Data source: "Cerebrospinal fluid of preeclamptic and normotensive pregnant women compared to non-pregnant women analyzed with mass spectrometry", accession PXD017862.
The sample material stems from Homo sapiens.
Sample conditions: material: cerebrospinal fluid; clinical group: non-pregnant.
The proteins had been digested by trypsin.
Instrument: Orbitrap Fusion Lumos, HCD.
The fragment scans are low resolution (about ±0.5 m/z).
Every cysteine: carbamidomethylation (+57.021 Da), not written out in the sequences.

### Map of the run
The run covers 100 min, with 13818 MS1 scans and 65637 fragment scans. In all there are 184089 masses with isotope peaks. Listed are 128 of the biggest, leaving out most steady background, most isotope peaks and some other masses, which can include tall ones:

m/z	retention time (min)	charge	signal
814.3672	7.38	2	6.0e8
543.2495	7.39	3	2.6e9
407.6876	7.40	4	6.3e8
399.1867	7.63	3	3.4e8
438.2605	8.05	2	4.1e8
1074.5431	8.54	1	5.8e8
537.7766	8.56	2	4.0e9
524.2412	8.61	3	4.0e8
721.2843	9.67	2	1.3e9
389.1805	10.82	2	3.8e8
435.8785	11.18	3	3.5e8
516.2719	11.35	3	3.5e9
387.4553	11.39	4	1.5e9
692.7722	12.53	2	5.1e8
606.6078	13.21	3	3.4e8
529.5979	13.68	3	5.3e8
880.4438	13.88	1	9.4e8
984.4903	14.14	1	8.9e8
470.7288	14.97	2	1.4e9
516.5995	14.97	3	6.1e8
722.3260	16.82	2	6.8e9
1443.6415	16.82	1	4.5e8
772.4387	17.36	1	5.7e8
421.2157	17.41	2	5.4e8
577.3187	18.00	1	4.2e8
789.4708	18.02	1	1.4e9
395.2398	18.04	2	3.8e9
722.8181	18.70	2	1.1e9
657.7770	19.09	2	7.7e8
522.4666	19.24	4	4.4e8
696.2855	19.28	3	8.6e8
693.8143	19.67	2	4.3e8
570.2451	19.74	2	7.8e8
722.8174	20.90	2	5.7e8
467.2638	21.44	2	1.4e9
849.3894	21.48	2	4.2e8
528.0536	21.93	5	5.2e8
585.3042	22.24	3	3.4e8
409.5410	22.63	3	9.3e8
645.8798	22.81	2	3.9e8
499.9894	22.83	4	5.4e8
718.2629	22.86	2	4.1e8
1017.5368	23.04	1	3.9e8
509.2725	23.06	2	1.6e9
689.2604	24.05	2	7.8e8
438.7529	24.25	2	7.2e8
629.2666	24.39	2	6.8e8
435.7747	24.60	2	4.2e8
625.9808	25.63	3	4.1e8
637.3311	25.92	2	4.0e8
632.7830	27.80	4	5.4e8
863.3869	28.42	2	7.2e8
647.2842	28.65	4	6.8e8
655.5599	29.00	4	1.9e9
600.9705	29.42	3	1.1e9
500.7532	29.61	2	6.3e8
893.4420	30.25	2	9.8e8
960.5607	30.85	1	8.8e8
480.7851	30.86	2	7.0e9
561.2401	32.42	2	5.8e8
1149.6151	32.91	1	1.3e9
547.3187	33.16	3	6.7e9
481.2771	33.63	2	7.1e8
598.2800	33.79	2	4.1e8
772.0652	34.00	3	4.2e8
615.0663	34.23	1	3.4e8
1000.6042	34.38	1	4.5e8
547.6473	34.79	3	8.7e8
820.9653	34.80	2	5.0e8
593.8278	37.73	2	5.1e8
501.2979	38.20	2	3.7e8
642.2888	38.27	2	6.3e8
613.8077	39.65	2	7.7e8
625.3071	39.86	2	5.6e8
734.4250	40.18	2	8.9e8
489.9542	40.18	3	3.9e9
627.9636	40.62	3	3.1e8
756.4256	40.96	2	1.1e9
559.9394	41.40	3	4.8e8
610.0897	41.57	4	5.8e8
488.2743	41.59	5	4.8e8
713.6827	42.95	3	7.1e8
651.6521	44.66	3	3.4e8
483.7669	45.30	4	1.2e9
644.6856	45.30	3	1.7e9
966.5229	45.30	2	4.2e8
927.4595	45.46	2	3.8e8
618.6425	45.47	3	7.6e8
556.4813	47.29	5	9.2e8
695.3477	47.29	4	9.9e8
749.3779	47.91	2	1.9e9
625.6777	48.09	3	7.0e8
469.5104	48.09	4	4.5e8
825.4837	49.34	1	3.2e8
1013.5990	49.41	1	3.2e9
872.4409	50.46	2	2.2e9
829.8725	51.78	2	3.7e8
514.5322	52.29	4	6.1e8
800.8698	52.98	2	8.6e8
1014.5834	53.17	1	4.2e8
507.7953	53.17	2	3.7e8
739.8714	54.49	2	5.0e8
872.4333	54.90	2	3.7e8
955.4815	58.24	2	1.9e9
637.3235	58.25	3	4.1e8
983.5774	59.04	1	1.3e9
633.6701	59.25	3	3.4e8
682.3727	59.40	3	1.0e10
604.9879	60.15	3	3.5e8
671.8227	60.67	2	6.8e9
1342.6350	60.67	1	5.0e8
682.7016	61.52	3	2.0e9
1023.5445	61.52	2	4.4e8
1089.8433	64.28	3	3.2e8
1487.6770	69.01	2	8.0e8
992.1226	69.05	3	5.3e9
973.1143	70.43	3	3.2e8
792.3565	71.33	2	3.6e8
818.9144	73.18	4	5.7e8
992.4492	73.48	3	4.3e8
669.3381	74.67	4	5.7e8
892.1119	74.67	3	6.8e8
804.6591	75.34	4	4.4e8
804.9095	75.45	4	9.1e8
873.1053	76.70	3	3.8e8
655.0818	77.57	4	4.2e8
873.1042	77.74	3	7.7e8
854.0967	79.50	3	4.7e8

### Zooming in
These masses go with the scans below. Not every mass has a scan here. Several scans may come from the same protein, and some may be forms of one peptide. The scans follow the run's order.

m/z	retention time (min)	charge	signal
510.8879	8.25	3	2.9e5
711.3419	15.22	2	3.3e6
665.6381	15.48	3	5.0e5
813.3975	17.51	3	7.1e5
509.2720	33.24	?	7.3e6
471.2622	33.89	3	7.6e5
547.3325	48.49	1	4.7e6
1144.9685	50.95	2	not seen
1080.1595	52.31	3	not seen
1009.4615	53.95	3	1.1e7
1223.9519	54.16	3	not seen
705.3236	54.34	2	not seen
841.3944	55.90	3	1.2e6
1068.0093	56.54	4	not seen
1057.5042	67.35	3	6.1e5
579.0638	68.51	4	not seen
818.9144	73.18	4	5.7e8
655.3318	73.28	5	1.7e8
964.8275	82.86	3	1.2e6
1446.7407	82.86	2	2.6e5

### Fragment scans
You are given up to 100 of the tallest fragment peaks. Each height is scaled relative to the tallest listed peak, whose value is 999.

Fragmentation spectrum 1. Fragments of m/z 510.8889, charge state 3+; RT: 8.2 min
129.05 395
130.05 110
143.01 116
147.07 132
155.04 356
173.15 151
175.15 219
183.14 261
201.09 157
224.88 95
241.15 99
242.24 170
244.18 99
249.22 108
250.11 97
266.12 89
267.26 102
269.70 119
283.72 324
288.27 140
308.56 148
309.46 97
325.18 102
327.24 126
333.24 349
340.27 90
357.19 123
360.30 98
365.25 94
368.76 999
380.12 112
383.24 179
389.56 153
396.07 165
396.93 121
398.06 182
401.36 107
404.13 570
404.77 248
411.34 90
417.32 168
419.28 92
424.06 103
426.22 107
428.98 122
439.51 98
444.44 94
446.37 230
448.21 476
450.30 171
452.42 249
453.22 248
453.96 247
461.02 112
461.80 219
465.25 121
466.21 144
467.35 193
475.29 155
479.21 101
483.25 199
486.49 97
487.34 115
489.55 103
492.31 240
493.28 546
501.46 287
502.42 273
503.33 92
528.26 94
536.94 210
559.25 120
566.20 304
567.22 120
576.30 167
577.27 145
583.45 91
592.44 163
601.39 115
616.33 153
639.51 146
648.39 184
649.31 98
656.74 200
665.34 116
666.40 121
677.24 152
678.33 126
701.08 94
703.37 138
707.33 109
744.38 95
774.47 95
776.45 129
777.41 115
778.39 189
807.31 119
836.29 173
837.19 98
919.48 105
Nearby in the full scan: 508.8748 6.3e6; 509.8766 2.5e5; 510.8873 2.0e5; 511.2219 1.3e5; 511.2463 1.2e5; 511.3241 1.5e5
Best candidate: EAEEHQETQ[+0.9840]CLR (50%); alternatively EAEEHQ[+0.9840]ETQCLR (45%)
The site of the modification is ambiguous.
Protein: Retinoic acid receptor responder protein 2 (RARRES2, Q99969)
Fragment ions, taking the likeliest candidate:
175.15	y(1)
288.27	y(2)
448.21	y(3)
807.31	y(6)
404.13	y(6)^2
536.94	y(8)^2
601.39	y(9)^2
201.09	b(2)

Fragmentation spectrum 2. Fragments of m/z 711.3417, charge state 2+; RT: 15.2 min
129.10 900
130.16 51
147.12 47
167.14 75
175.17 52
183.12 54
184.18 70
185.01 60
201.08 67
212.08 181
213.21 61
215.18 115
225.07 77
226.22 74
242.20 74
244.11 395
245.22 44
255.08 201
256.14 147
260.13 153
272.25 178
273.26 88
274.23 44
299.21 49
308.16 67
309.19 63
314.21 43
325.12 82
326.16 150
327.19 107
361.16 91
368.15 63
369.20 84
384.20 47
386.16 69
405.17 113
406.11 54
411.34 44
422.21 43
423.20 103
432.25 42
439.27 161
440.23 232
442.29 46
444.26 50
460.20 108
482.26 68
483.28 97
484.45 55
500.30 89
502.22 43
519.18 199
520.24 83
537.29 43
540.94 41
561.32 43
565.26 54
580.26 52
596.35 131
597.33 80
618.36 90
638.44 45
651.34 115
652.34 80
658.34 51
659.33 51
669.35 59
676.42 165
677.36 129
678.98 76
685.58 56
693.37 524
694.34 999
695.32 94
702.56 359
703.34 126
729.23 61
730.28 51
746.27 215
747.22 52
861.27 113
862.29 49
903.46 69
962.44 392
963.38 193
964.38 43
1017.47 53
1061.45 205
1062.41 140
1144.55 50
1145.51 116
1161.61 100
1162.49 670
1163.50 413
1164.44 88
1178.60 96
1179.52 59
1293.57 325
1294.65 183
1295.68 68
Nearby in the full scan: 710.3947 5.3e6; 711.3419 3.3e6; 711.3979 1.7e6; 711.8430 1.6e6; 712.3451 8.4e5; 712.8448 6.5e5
Best candidate: KMTVTDQVN[+0.9840]CPK (98%)
Protein: Apolipoprotein D (APOD, P05090)
Fragment ions:
147.12	y(1)
244.11	y(2)
519.18	y(4)
618.36	y(5)
746.27	y(6)
861.27	y(7)
962.44	y(8)
1061.45	y(9)
1162.49	y(10)
1293.57	y(11)
260.13	b(2)
361.16	b(3)
460.20	b(4)
561.32	b(5)
676.42	b(6)
903.46	b(8)
1178.60	b(10)
129.10	y(1)-H2O
386.16	y(3)-H2O
502.22	y(4)-NH3
729.23	y(6)-NH3
1144.55	y(10)-H2O
1145.51	y(10)-NH3
242.20	b(2)-H2O
442.29	b(4)-H2O
658.34	b(6)-H2O
659.33	b(6)-NH3
432.25	a(4)
702.56	p-H2O^2
520.24	y(4) isotope
747.22	y(6) isotope
862.29	y(7) isotope
963.38	y(8) isotope
1062.41	y(9) isotope
1163.50	y(10) isotope
1179.52	b(10) isotope
1294.65	y(11) isotope

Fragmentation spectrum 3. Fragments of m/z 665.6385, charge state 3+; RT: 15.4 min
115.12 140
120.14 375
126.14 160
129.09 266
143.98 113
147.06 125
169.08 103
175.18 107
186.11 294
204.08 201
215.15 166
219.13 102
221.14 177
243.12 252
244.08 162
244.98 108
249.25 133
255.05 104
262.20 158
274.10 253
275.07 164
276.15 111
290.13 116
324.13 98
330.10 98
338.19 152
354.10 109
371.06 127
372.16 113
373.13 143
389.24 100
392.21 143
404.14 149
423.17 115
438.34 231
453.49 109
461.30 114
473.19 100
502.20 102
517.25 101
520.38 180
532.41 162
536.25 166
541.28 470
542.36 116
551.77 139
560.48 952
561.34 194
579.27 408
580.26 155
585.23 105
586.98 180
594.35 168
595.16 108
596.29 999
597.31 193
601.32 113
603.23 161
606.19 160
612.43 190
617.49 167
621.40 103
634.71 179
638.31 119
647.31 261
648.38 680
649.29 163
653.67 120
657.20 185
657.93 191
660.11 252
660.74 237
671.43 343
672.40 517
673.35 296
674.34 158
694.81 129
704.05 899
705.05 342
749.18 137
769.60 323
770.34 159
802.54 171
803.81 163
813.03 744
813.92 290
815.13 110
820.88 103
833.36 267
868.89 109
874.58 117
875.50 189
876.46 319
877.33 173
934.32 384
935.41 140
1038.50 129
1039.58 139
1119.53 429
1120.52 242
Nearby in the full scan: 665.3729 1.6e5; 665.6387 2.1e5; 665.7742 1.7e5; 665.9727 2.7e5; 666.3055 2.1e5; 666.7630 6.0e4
Best candidate: GAGGQSMSEAPTGDHAPAPTR (99%)
Protein: Latent-transforming growth factor beta-binding protein 2 (LTBP2, Q14767)
Fragment ions:
175.18	y(1)
276.15	y(2)
541.28	y(5)
612.43	y(6)
1119.53	y(11)
560.48	y(11)^2
596.29	y(12)^2
704.05	y(14)^2
769.60	y(15)^2
813.03	y(16)^2
934.32	y(19)^2
129.09	b(2)
186.11	b(3)
243.12	b(4)
876.46	b(10)
594.35	y(6)-H2O
215.15	a(4)
542.36	y(5) isotope
877.33	b(10) isotope
1120.52	y(11) isotope

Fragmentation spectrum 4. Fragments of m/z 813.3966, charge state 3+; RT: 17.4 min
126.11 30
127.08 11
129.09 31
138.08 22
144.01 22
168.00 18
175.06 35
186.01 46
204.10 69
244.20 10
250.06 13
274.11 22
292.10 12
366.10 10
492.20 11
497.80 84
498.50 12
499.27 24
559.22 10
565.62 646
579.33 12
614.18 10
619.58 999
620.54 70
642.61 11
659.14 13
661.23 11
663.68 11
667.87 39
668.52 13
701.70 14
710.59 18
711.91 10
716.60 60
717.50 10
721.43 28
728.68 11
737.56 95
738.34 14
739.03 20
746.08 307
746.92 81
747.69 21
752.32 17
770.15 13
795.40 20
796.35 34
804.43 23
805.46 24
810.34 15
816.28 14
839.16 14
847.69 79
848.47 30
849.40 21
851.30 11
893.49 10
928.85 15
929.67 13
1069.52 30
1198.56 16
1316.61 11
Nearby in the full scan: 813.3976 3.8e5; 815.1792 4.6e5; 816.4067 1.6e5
Best candidate: CLVVCDSSPSADGAVTSSLGISVR as its M+1 isotope (40%); alternatively GFELHFSSFELIKCEDPGTPK (5%)
Another sequence also explains some of the peaks.
Protein: Cerebellin-2 (CBLN2, Q8IUK8), if the peptide is right
Fragment ions, taking the likeliest candidate:
175.06	y(1)

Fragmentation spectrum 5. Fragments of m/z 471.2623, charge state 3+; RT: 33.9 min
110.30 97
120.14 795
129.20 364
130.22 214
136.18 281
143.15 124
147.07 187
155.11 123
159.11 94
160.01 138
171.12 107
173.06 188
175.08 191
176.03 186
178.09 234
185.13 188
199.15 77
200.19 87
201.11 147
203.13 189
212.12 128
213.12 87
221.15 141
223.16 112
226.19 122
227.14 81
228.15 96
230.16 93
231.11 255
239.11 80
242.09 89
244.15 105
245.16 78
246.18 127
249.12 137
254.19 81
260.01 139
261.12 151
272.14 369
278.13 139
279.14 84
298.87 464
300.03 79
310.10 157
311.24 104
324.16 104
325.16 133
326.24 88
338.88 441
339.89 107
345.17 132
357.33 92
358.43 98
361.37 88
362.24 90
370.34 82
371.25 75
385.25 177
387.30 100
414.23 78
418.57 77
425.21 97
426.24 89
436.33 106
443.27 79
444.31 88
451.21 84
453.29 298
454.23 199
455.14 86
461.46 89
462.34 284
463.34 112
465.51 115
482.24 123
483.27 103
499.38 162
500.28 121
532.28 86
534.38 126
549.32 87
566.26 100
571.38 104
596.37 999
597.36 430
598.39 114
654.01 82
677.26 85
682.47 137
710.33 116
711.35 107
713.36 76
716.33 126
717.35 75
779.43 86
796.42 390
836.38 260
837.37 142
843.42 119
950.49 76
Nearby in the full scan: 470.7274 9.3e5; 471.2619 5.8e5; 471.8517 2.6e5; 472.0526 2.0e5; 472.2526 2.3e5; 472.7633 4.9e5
Best candidate: KGIYSFSFHVVK (99%)
Protein: Cerebellin-2 (CBLN2, Q8IUK8)
Fragment ions:
147.07	y(1)
246.18	y(2)
345.17	y(3)
482.24	y(4)
716.33	y(6)
950.49	y(8)
462.34	b(4)
549.32	b(5)
534.38	b(9)^2
129.20	y(1)-H2O
120.14	imm(F)
136.18	imm(Y)
463.34	b(4) isotope
717.35	y(6) isotope

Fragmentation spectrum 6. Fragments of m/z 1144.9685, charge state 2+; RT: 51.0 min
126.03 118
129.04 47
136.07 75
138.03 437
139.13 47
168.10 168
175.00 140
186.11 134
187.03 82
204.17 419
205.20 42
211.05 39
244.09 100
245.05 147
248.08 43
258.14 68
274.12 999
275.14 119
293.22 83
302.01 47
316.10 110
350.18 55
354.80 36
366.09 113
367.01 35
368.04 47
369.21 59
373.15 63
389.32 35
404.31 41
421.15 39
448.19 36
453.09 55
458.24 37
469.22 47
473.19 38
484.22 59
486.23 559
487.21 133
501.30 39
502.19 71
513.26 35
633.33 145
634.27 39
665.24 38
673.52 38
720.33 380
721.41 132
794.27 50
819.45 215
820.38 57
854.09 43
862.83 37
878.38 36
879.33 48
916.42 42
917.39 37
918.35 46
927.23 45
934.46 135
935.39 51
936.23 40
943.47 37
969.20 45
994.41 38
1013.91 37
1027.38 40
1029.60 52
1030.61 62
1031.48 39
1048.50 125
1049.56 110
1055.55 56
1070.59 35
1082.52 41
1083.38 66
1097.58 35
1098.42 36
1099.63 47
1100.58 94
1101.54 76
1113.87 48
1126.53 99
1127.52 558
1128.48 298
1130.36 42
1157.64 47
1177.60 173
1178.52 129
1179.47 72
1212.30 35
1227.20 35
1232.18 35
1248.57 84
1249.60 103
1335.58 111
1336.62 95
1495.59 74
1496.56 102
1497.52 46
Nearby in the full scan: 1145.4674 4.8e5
Best candidate: DQ[+0.9840]AGEYECSAENDVSFPDVR (98%)
Protein: Neuronal growth regulator 1 (NEGR1, Q7Z3B1)
Fragment ions:
175.00	y(1)
274.12	y(2)
389.32	y(3)
486.23	y(4)
633.33	y(5)
720.33	y(6)
819.45	y(7)
934.46	y(8)
1048.50	y(9)
1177.60	y(10)
1248.57	y(11)
1335.58	y(12)
1495.59	y(13)
245.05	b(2)
316.10	b(3)
373.15	b(4)
502.19	b(5)
665.24	b(6)
794.27	b(7)
469.22	y(4)-NH3
916.42	y(8)-H2O
484.22	b(5)-H2O
136.07	imm(Y)
487.21	y(4) isotope
634.27	y(5) isotope
721.41	y(6) isotope
820.38	y(7) isotope
935.39	y(8) isotope
1178.52	y(10) isotope
1336.62	y(12) isotope

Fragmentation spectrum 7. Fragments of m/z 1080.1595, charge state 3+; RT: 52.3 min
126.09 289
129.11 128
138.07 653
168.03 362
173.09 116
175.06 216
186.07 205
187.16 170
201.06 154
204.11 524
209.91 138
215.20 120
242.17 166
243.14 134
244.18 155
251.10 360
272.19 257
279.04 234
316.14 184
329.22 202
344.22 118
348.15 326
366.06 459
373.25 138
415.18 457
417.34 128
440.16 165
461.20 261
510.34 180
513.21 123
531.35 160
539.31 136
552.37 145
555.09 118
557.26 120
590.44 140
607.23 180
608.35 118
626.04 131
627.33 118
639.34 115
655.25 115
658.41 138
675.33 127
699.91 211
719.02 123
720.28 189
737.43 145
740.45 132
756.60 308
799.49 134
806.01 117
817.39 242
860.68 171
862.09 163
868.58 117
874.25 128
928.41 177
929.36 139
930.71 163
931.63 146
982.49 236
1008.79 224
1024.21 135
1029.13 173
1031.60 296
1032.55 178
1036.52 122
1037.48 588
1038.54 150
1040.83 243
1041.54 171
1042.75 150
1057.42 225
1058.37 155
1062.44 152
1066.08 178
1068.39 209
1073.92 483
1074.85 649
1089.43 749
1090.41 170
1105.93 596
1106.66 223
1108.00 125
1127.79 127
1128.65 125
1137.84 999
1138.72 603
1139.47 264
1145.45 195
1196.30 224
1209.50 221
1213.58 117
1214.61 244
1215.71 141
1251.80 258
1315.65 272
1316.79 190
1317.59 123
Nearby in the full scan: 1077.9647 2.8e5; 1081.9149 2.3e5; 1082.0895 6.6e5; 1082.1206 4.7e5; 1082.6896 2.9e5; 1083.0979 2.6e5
Best candidate: DYSLQIQNVDVTDDGPYTCSVQTQ[+0.9840]HTPR (98%)
Protein: Neuronal growth regulator 1 (NEGR1, Q7Z3B1)
Fragment ions:
175.06	y(1)
272.19	y(2)
373.25	y(3)
510.34	y(4)
639.34	y(5)
740.45	y(6)
868.58	y(7)
1214.61	y(10)
1315.65	y(11)
982.49	y(17)^2
1089.43	y(19)^2
1196.30	y(21)^2
279.04	b(2)
366.06	b(3)
607.23	b(5)
720.28	b(6)
1037.48	y(9)-NH3
348.15	b(3)-H2O
461.20	b(4)-H2O
251.10	a(2)
1038.54	y(9)-NH3 isotope
1215.71	y(10) isotope

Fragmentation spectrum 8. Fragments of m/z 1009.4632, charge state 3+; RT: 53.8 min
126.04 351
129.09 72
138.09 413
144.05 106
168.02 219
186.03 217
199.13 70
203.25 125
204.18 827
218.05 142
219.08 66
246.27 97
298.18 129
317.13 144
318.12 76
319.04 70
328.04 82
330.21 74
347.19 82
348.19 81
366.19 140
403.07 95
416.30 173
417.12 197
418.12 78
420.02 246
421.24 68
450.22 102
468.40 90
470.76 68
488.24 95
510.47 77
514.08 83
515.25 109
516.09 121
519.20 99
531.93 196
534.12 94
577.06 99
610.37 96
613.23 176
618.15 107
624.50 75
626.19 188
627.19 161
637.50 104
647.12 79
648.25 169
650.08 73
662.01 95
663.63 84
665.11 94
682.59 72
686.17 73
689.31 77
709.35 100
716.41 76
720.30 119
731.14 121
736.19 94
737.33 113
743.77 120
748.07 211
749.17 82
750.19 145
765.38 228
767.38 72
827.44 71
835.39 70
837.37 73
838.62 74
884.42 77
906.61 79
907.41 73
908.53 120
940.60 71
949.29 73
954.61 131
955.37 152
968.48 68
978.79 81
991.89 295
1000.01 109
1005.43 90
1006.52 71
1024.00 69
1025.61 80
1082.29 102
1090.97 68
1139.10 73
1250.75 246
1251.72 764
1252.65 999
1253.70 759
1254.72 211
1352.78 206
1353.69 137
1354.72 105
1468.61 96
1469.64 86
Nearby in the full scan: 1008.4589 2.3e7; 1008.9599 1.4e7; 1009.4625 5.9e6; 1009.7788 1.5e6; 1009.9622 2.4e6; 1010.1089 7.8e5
Best candidate: no reliable match

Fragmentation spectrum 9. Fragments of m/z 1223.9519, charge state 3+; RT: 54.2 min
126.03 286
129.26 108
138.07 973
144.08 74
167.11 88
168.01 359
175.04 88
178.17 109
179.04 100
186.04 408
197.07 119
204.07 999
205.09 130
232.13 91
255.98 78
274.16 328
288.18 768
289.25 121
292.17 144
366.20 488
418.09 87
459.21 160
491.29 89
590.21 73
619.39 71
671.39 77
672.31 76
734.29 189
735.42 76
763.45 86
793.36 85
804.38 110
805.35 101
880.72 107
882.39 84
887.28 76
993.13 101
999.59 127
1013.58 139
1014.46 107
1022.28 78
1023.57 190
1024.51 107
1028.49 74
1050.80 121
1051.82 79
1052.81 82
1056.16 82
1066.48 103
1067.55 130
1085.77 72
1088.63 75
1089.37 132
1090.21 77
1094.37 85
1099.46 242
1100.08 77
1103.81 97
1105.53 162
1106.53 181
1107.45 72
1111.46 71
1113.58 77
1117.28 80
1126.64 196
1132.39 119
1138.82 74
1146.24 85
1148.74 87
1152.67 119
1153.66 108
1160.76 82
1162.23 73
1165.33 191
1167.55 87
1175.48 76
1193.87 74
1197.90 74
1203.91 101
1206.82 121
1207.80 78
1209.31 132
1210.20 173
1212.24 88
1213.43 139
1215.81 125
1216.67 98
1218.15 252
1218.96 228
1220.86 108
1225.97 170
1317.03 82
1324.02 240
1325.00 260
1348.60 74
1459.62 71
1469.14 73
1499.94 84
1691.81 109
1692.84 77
Best candidate: FKETTRPFSNECLGTTRPVVPIDSSDFALDIR as its M+1 isotope (75%)
Protein: Peptidyl-glycine alpha-amidating monooxygenase (PAM, P19021), if the peptide is right
Fragment ions:
175.04	y(1)
288.18	y(2)
734.29	y(6)
1023.57	y(9)
1348.60	y(12)
763.45	b(6)
1094.37	b(9)
1013.58	b(17)^2
1111.46	b(19)^2
1324.02	b(23)^2
1691.81	b(30)^2
590.21	b(5)-NH3
735.42	y(6) isotope
1024.51	y(9) isotope

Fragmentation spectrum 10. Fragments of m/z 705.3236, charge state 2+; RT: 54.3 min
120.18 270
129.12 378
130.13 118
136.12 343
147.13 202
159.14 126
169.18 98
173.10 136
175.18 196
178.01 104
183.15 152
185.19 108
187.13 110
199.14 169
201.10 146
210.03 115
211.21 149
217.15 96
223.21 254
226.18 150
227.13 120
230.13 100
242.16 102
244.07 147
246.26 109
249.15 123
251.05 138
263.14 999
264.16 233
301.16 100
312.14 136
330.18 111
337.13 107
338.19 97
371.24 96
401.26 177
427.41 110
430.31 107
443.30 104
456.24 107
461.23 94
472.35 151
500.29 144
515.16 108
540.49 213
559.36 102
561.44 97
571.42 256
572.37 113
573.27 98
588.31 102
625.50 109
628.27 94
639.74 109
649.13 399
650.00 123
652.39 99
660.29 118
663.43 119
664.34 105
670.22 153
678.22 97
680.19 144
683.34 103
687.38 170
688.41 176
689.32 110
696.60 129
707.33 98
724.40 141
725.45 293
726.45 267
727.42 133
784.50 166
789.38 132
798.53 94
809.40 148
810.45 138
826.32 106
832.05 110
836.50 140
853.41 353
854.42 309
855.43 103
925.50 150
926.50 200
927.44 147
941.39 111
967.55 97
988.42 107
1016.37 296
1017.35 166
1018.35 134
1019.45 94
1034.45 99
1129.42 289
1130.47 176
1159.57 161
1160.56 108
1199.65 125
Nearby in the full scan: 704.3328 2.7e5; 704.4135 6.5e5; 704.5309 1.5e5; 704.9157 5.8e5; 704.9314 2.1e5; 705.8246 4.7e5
Best candidate: SYSFDFYVPQ[+0.9840]R (90%)
Protein: Out at first protein homolog (OAF, Q86UD1)
Fragment ions:
175.18	y(1)
401.26	y(3)
500.29	y(4)
663.43	y(5)
925.50	y(7)
1159.57	y(9)
251.05	b(2)
223.21	a(2)
696.60	p-H2O^2
120.18	imm(F)
136.12	imm(Y)
1160.56	y(9) isotope

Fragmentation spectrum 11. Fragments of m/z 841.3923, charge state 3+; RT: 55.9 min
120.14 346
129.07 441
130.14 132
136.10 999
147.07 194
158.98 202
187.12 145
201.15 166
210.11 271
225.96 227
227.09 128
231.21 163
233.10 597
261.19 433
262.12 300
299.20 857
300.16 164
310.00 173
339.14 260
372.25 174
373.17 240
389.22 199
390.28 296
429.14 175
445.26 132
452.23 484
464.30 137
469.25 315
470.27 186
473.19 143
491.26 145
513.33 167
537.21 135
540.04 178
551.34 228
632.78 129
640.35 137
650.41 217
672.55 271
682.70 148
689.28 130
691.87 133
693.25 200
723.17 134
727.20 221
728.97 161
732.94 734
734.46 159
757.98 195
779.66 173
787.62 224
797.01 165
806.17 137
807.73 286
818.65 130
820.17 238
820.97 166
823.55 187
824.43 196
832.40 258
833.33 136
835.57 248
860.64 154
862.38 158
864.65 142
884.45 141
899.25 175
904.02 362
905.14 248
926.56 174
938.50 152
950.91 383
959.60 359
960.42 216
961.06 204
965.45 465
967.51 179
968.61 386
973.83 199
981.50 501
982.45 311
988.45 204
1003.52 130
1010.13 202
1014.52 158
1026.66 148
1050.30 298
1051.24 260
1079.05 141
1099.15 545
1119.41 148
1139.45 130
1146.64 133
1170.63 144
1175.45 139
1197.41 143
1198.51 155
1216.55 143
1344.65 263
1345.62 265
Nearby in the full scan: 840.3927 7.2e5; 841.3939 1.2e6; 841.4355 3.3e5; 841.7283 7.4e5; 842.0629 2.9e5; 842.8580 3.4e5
Best candidate: YYPYQSFQTPQ[+0.9840]HPSFLFQDK (65%); alternatively YYPYQ[+0.9840]SFQTPQHPSFLFQDK (15%); alternatively YYPYQSFQ[+0.9840]TPQHPSFLFQDK (10%)
The site of the modification is ambiguous.
Protein: Galectin-3-binding protein (LGALS3BP, Q08380)
Fragment ions, taking the likeliest candidate:
147.07	y(1)
390.28	y(3)
537.21	y(4)
650.41	y(5)
884.45	y(7)
981.50	y(8)
1344.65	y(11)
787.62	y(13)^2
968.61	y(16)^2
1050.30	y(17)^2
732.94	y(18)^3
820.17	b(13)^2
129.07	y(1)-H2O
373.17	y(3)-NH3
299.20	a(2)
835.57	p-H2O^3
120.14	imm(F)
136.10	imm(Y)
982.45	y(8) isotope
1345.62	y(11) isotope

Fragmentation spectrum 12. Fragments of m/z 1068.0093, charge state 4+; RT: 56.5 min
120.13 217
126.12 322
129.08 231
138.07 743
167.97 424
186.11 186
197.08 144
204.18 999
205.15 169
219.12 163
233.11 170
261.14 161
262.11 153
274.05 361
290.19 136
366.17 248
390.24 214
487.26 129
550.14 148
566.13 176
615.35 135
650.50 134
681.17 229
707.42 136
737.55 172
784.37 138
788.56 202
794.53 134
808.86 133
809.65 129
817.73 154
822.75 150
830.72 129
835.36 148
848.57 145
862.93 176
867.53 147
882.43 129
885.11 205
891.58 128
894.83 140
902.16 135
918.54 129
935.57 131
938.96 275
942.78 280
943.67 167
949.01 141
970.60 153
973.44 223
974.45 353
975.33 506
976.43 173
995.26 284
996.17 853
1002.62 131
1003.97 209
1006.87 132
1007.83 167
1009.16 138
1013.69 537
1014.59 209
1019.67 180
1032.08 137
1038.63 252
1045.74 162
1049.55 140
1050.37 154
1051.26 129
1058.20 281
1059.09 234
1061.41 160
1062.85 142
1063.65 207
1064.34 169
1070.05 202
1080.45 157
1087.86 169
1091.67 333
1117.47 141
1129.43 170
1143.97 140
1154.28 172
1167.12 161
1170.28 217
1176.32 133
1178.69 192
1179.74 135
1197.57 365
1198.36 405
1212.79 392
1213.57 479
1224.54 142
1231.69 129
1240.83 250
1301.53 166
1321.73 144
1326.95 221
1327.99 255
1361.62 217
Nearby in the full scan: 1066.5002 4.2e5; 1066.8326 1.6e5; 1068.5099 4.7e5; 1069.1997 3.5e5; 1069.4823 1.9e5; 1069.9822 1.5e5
Best candidate: FAAPYEGFICESDQTKPLSNQPIVTISADDKDDTANGPR as its M+1 isotope (90%)
Protein: Cadherin-11 (CDH11, P55287)
Fragment ions:
615.35	y(6)
973.44	y(9)
1361.62	y(13)
788.56	y(15)^2
1064.34	y(20)^2
1212.79	y(23)^2
1091.67	y(30)^3
1197.57	y(33)^3
219.12	b(2)
290.19	b(3)
550.14	b(5)
120.13	imm(F)

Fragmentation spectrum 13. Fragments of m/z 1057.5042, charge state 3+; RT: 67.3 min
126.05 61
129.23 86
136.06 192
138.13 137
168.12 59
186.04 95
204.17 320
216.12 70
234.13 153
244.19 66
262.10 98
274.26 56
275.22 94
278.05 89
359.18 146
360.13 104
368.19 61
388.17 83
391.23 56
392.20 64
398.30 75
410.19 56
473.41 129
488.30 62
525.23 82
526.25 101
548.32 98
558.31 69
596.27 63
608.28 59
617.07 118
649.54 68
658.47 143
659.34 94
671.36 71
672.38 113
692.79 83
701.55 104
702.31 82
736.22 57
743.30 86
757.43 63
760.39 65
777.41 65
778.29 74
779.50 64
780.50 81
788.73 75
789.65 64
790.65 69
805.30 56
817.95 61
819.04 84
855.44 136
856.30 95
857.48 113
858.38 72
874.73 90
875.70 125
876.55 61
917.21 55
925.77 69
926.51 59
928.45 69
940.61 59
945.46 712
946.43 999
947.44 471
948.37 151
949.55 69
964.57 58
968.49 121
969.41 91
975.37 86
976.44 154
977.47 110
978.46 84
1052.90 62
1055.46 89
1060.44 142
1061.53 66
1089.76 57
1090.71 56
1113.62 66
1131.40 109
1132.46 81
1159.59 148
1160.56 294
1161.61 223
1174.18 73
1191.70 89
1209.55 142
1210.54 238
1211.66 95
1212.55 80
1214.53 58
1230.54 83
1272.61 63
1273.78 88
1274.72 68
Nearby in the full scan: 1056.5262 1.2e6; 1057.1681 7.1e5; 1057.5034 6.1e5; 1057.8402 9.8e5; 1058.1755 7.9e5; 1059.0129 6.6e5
Best candidate: NFPPSQDASGDLYTTSSQ[+0.9840]LTLPATQCLAGK as its M+1 isotope (65%); alternatively NFPPSQ[+0.9840]DASGDLYTTSSQLTLPATQCLAGK as its M+1 isotope (25%)
Protein: Immunoglobulin heavy constant alpha 1 (IGHA1, P01876)
Fragment ions, taking the likeliest candidate:
204.17	y(2)
275.22	y(3)
138.13	y(3)^2
388.17	y(4)
548.32	y(5)
777.41	y(7)
945.46	y(9)
473.41	y(9)^2
1159.59	y(11)
1272.61	y(12)
701.55	y(13)^2
262.10	b(2)
359.18	b(3)
671.36	b(6)
857.48	b(8)
760.39	y(7)-NH3
928.45	y(9)-NH3
244.19	b(2)-H2O
525.23	b(5)-H2O
526.25	b(5)-NH3
234.13	a(2)
136.06	imm(Y)
858.38	b(8) isotope

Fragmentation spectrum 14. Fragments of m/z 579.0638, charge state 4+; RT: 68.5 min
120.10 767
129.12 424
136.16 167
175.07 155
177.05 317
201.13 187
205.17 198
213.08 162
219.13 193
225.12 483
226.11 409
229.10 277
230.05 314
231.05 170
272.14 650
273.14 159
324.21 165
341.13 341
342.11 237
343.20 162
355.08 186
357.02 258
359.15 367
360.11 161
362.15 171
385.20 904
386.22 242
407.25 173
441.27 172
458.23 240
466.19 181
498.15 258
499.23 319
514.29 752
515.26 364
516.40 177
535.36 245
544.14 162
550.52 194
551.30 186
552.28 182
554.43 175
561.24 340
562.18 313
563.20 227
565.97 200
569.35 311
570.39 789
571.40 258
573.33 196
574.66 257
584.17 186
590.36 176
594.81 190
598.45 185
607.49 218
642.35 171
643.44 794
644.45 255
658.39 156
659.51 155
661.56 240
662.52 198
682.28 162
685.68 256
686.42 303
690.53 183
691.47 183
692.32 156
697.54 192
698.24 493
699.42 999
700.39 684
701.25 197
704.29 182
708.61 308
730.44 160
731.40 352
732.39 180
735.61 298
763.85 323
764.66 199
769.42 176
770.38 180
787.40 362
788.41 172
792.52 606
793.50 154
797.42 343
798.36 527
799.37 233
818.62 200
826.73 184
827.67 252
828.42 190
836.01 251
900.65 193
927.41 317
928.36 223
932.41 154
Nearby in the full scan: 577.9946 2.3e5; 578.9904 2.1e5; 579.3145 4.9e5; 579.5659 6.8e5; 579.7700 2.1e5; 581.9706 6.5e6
Best candidate: GFSPKDVLVRWLQGSQ[+0.9840]ELPR (90%)
Protein: Immunoglobulin heavy constant alpha 1 (IGHA1, P01876) (or a close relative)
Fragment ions:
175.07	y(1)
272.14	y(2)
385.20	y(3)
514.29	y(4)
730.44	y(6)
787.40	y(7)
735.61	y(12)^2
205.17	b(2)
731.40	b(7)
550.52	b(10)^2
763.85	b(13)^2
836.01	b(15)^2
900.65	b(16)^2
769.42	y(7)-H2O
770.38	y(7)-NH3
499.23	b(5)-H2O
177.05	a(2)
643.44	y(5) or b(11)^2
120.10	imm(F)
386.22	y(3) isotope
732.39	b(7) isotope
788.41	y(7) isotope

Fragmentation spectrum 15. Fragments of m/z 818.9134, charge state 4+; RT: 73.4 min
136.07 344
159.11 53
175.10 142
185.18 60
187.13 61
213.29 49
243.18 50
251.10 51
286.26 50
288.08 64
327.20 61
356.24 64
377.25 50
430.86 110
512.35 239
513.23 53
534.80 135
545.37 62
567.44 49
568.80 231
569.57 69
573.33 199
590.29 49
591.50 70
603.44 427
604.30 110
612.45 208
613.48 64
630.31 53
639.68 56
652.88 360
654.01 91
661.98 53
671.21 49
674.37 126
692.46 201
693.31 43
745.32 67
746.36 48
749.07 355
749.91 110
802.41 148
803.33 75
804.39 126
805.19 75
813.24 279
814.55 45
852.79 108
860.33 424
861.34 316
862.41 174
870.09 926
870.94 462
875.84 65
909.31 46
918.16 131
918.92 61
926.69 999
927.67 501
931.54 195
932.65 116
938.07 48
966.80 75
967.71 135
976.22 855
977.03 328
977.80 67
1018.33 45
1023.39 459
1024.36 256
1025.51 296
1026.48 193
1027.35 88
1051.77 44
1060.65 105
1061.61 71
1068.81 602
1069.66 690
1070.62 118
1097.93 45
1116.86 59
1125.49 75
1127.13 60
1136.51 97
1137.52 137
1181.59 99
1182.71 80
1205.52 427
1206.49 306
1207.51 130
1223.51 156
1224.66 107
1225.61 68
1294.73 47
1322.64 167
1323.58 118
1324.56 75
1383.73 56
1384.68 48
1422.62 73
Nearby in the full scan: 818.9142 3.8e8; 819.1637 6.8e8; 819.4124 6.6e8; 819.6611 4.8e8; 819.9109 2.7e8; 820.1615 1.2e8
Best candidate: AITSAQGEHQINQIALSPSGTM[+15.9949]LYAASGNAVR (90%)
Protein: Kinesin-like protein KIF21B (KIF21B, O75037)
Fragment ions:
175.10	y(1)
603.44	y(6)
674.37	y(7)
745.32	y(8)
1068.81	y(21)^2
1125.49	y(22)^2
1322.64	y(25)^2
967.71	y(28)^3
185.18	b(2)
286.26	b(3)
1023.39	b(10)
512.35	b(10)^2
1136.51	b(11)
568.80	b(11)^2
327.20	y(3)-H2O
612.45	b(7)-NH3
814.55	p-H2O^4
136.07	imm(Y)
604.30	y(6) isotope
613.48	b(7)-NH3 isotope
1024.36	b(10) isotope

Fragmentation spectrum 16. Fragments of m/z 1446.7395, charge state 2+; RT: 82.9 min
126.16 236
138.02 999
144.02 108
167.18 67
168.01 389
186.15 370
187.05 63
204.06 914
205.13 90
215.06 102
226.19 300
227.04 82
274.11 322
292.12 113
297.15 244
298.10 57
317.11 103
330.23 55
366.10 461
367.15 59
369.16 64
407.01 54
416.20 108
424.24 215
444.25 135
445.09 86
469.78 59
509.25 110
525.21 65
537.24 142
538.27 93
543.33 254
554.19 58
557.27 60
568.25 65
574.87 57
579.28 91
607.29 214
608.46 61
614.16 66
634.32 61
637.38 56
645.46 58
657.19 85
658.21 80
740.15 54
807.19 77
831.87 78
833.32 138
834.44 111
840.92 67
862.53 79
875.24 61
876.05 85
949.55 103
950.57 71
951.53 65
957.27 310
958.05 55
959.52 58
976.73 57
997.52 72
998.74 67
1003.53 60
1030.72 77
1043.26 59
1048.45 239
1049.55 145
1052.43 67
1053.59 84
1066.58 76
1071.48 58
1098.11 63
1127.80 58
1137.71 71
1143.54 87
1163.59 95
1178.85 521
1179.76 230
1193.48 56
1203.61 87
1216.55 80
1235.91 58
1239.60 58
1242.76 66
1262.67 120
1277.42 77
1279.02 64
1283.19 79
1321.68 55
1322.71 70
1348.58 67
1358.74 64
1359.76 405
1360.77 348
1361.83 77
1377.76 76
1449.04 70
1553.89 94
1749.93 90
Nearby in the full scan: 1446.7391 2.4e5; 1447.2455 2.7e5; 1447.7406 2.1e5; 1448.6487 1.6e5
Best candidate: [-17.0265]-QSPQLPQAFYPVGHPVDVSFGDLLAAR (99%)
Protein: Peptidyl-glycine alpha-amidating monooxygenase (PAM, P19021)
Fragment ions:
317.11	y(3)
543.33	y(5)
862.53	y(8)
949.55	y(9)
1048.45	y(10)
1163.59	y(11)
1262.67	y(12)
1359.76	y(13)
1553.89	y(15)
1749.93	y(17)
957.27	y(18)^2
1178.85	y(22)^2
424.24	b(4)
537.24	b(5)
634.32	b(6)
833.32	b(8)
1143.54	b(10)
407.01	b(4)-NH3
1321.68	b(12)-H2O
1322.71	b(12)-NH3
509.25	a(5)
950.57	y(9) isotope
1049.55	y(10) isotope
1360.77	y(13) isotope

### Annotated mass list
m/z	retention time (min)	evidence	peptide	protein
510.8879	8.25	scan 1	EAEEHQETQ[+0.9840]CLR (site uncertain)	RARRES2
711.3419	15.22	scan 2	KMTVTDQVN[+0.9840]CPK	APOD
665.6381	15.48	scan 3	GAGGQSMSEAPTGDHAPAPTR	LTBP2
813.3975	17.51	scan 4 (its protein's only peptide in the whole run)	CLVVCDSSPSADGAVTSSLGISVR as its M+1 isotope (only a guess)	CBLN2, if the peptide is right (rests on one peptide)
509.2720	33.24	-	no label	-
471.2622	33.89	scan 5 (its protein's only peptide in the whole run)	KGIYSFSFHVVK	CBLN2 (rests on one peptide)
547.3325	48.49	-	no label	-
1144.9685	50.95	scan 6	DQ[+0.9840]AGEYECSAENDVSFPDVR	NEGR1
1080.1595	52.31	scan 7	DYSLQIQNVDVTDDGPYTCSVQTQ[+0.9840]HTPR	NEGR1
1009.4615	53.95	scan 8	no label	-
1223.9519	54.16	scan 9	FKETTRPFSNECLGTTRPVVPIDSSDFALDIR as its M+1 isotope (uncertain)	PAM, if the peptide is right
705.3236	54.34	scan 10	SYSFDFYVPQ[+0.9840]R	OAF
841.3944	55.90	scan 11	YYPYQSFQTPQ[+0.9840]HPSFLFQDK (site uncertain)	LGALS3BP
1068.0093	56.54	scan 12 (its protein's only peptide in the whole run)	FAAPYEGFICESDQTKPLSNQPIVTISADDKDDTANGPR as its M+1 isotope	CDH11 (rests on one peptide)
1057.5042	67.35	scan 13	NFPPSQDASGDLYTTSSQ[+0.9840]LTLPATQCLAGK as its M+1 isotope (uncertain)	IGHA1
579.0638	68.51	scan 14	GFSPKDVLVRWLQGSQ[+0.9840]ELPR	IGHA1 (or a close relative)
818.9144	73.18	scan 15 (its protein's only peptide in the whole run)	AITSAQGEHQINQIALSPSGTM[+15.9949]LYAASGNAVR	KIF21B (rests on one peptide)
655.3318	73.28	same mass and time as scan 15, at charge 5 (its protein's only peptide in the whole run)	AITSAQGEHQINQIALSPSGTM[+15.9949]LYAASGNAVR	KIF21B (rests on one peptide)
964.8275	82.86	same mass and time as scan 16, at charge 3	[-17.0265]-QSPQLPQAFYPVGHPVDVSFGDLLAAR	PAM
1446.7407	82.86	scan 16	[-17.0265]-QSPQLPQAFYPVGHPVDVSFGDLLAAR	PAM

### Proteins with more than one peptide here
- Scans 6 and 7: 2 peptides of Neuronal growth regulator 1 (NEGR1, Q7Z3B1). These scans cover residues 100-127 and 196-215 of its 354 residues.
- Scans 13 and 14: 2 peptides of Immunoglobulin heavy constant alpha 1 (IGHA1, P01876). These scans cover residues 52-81 and 254-273 of its 398 residues. 1 of the peptides could also come from a close relative.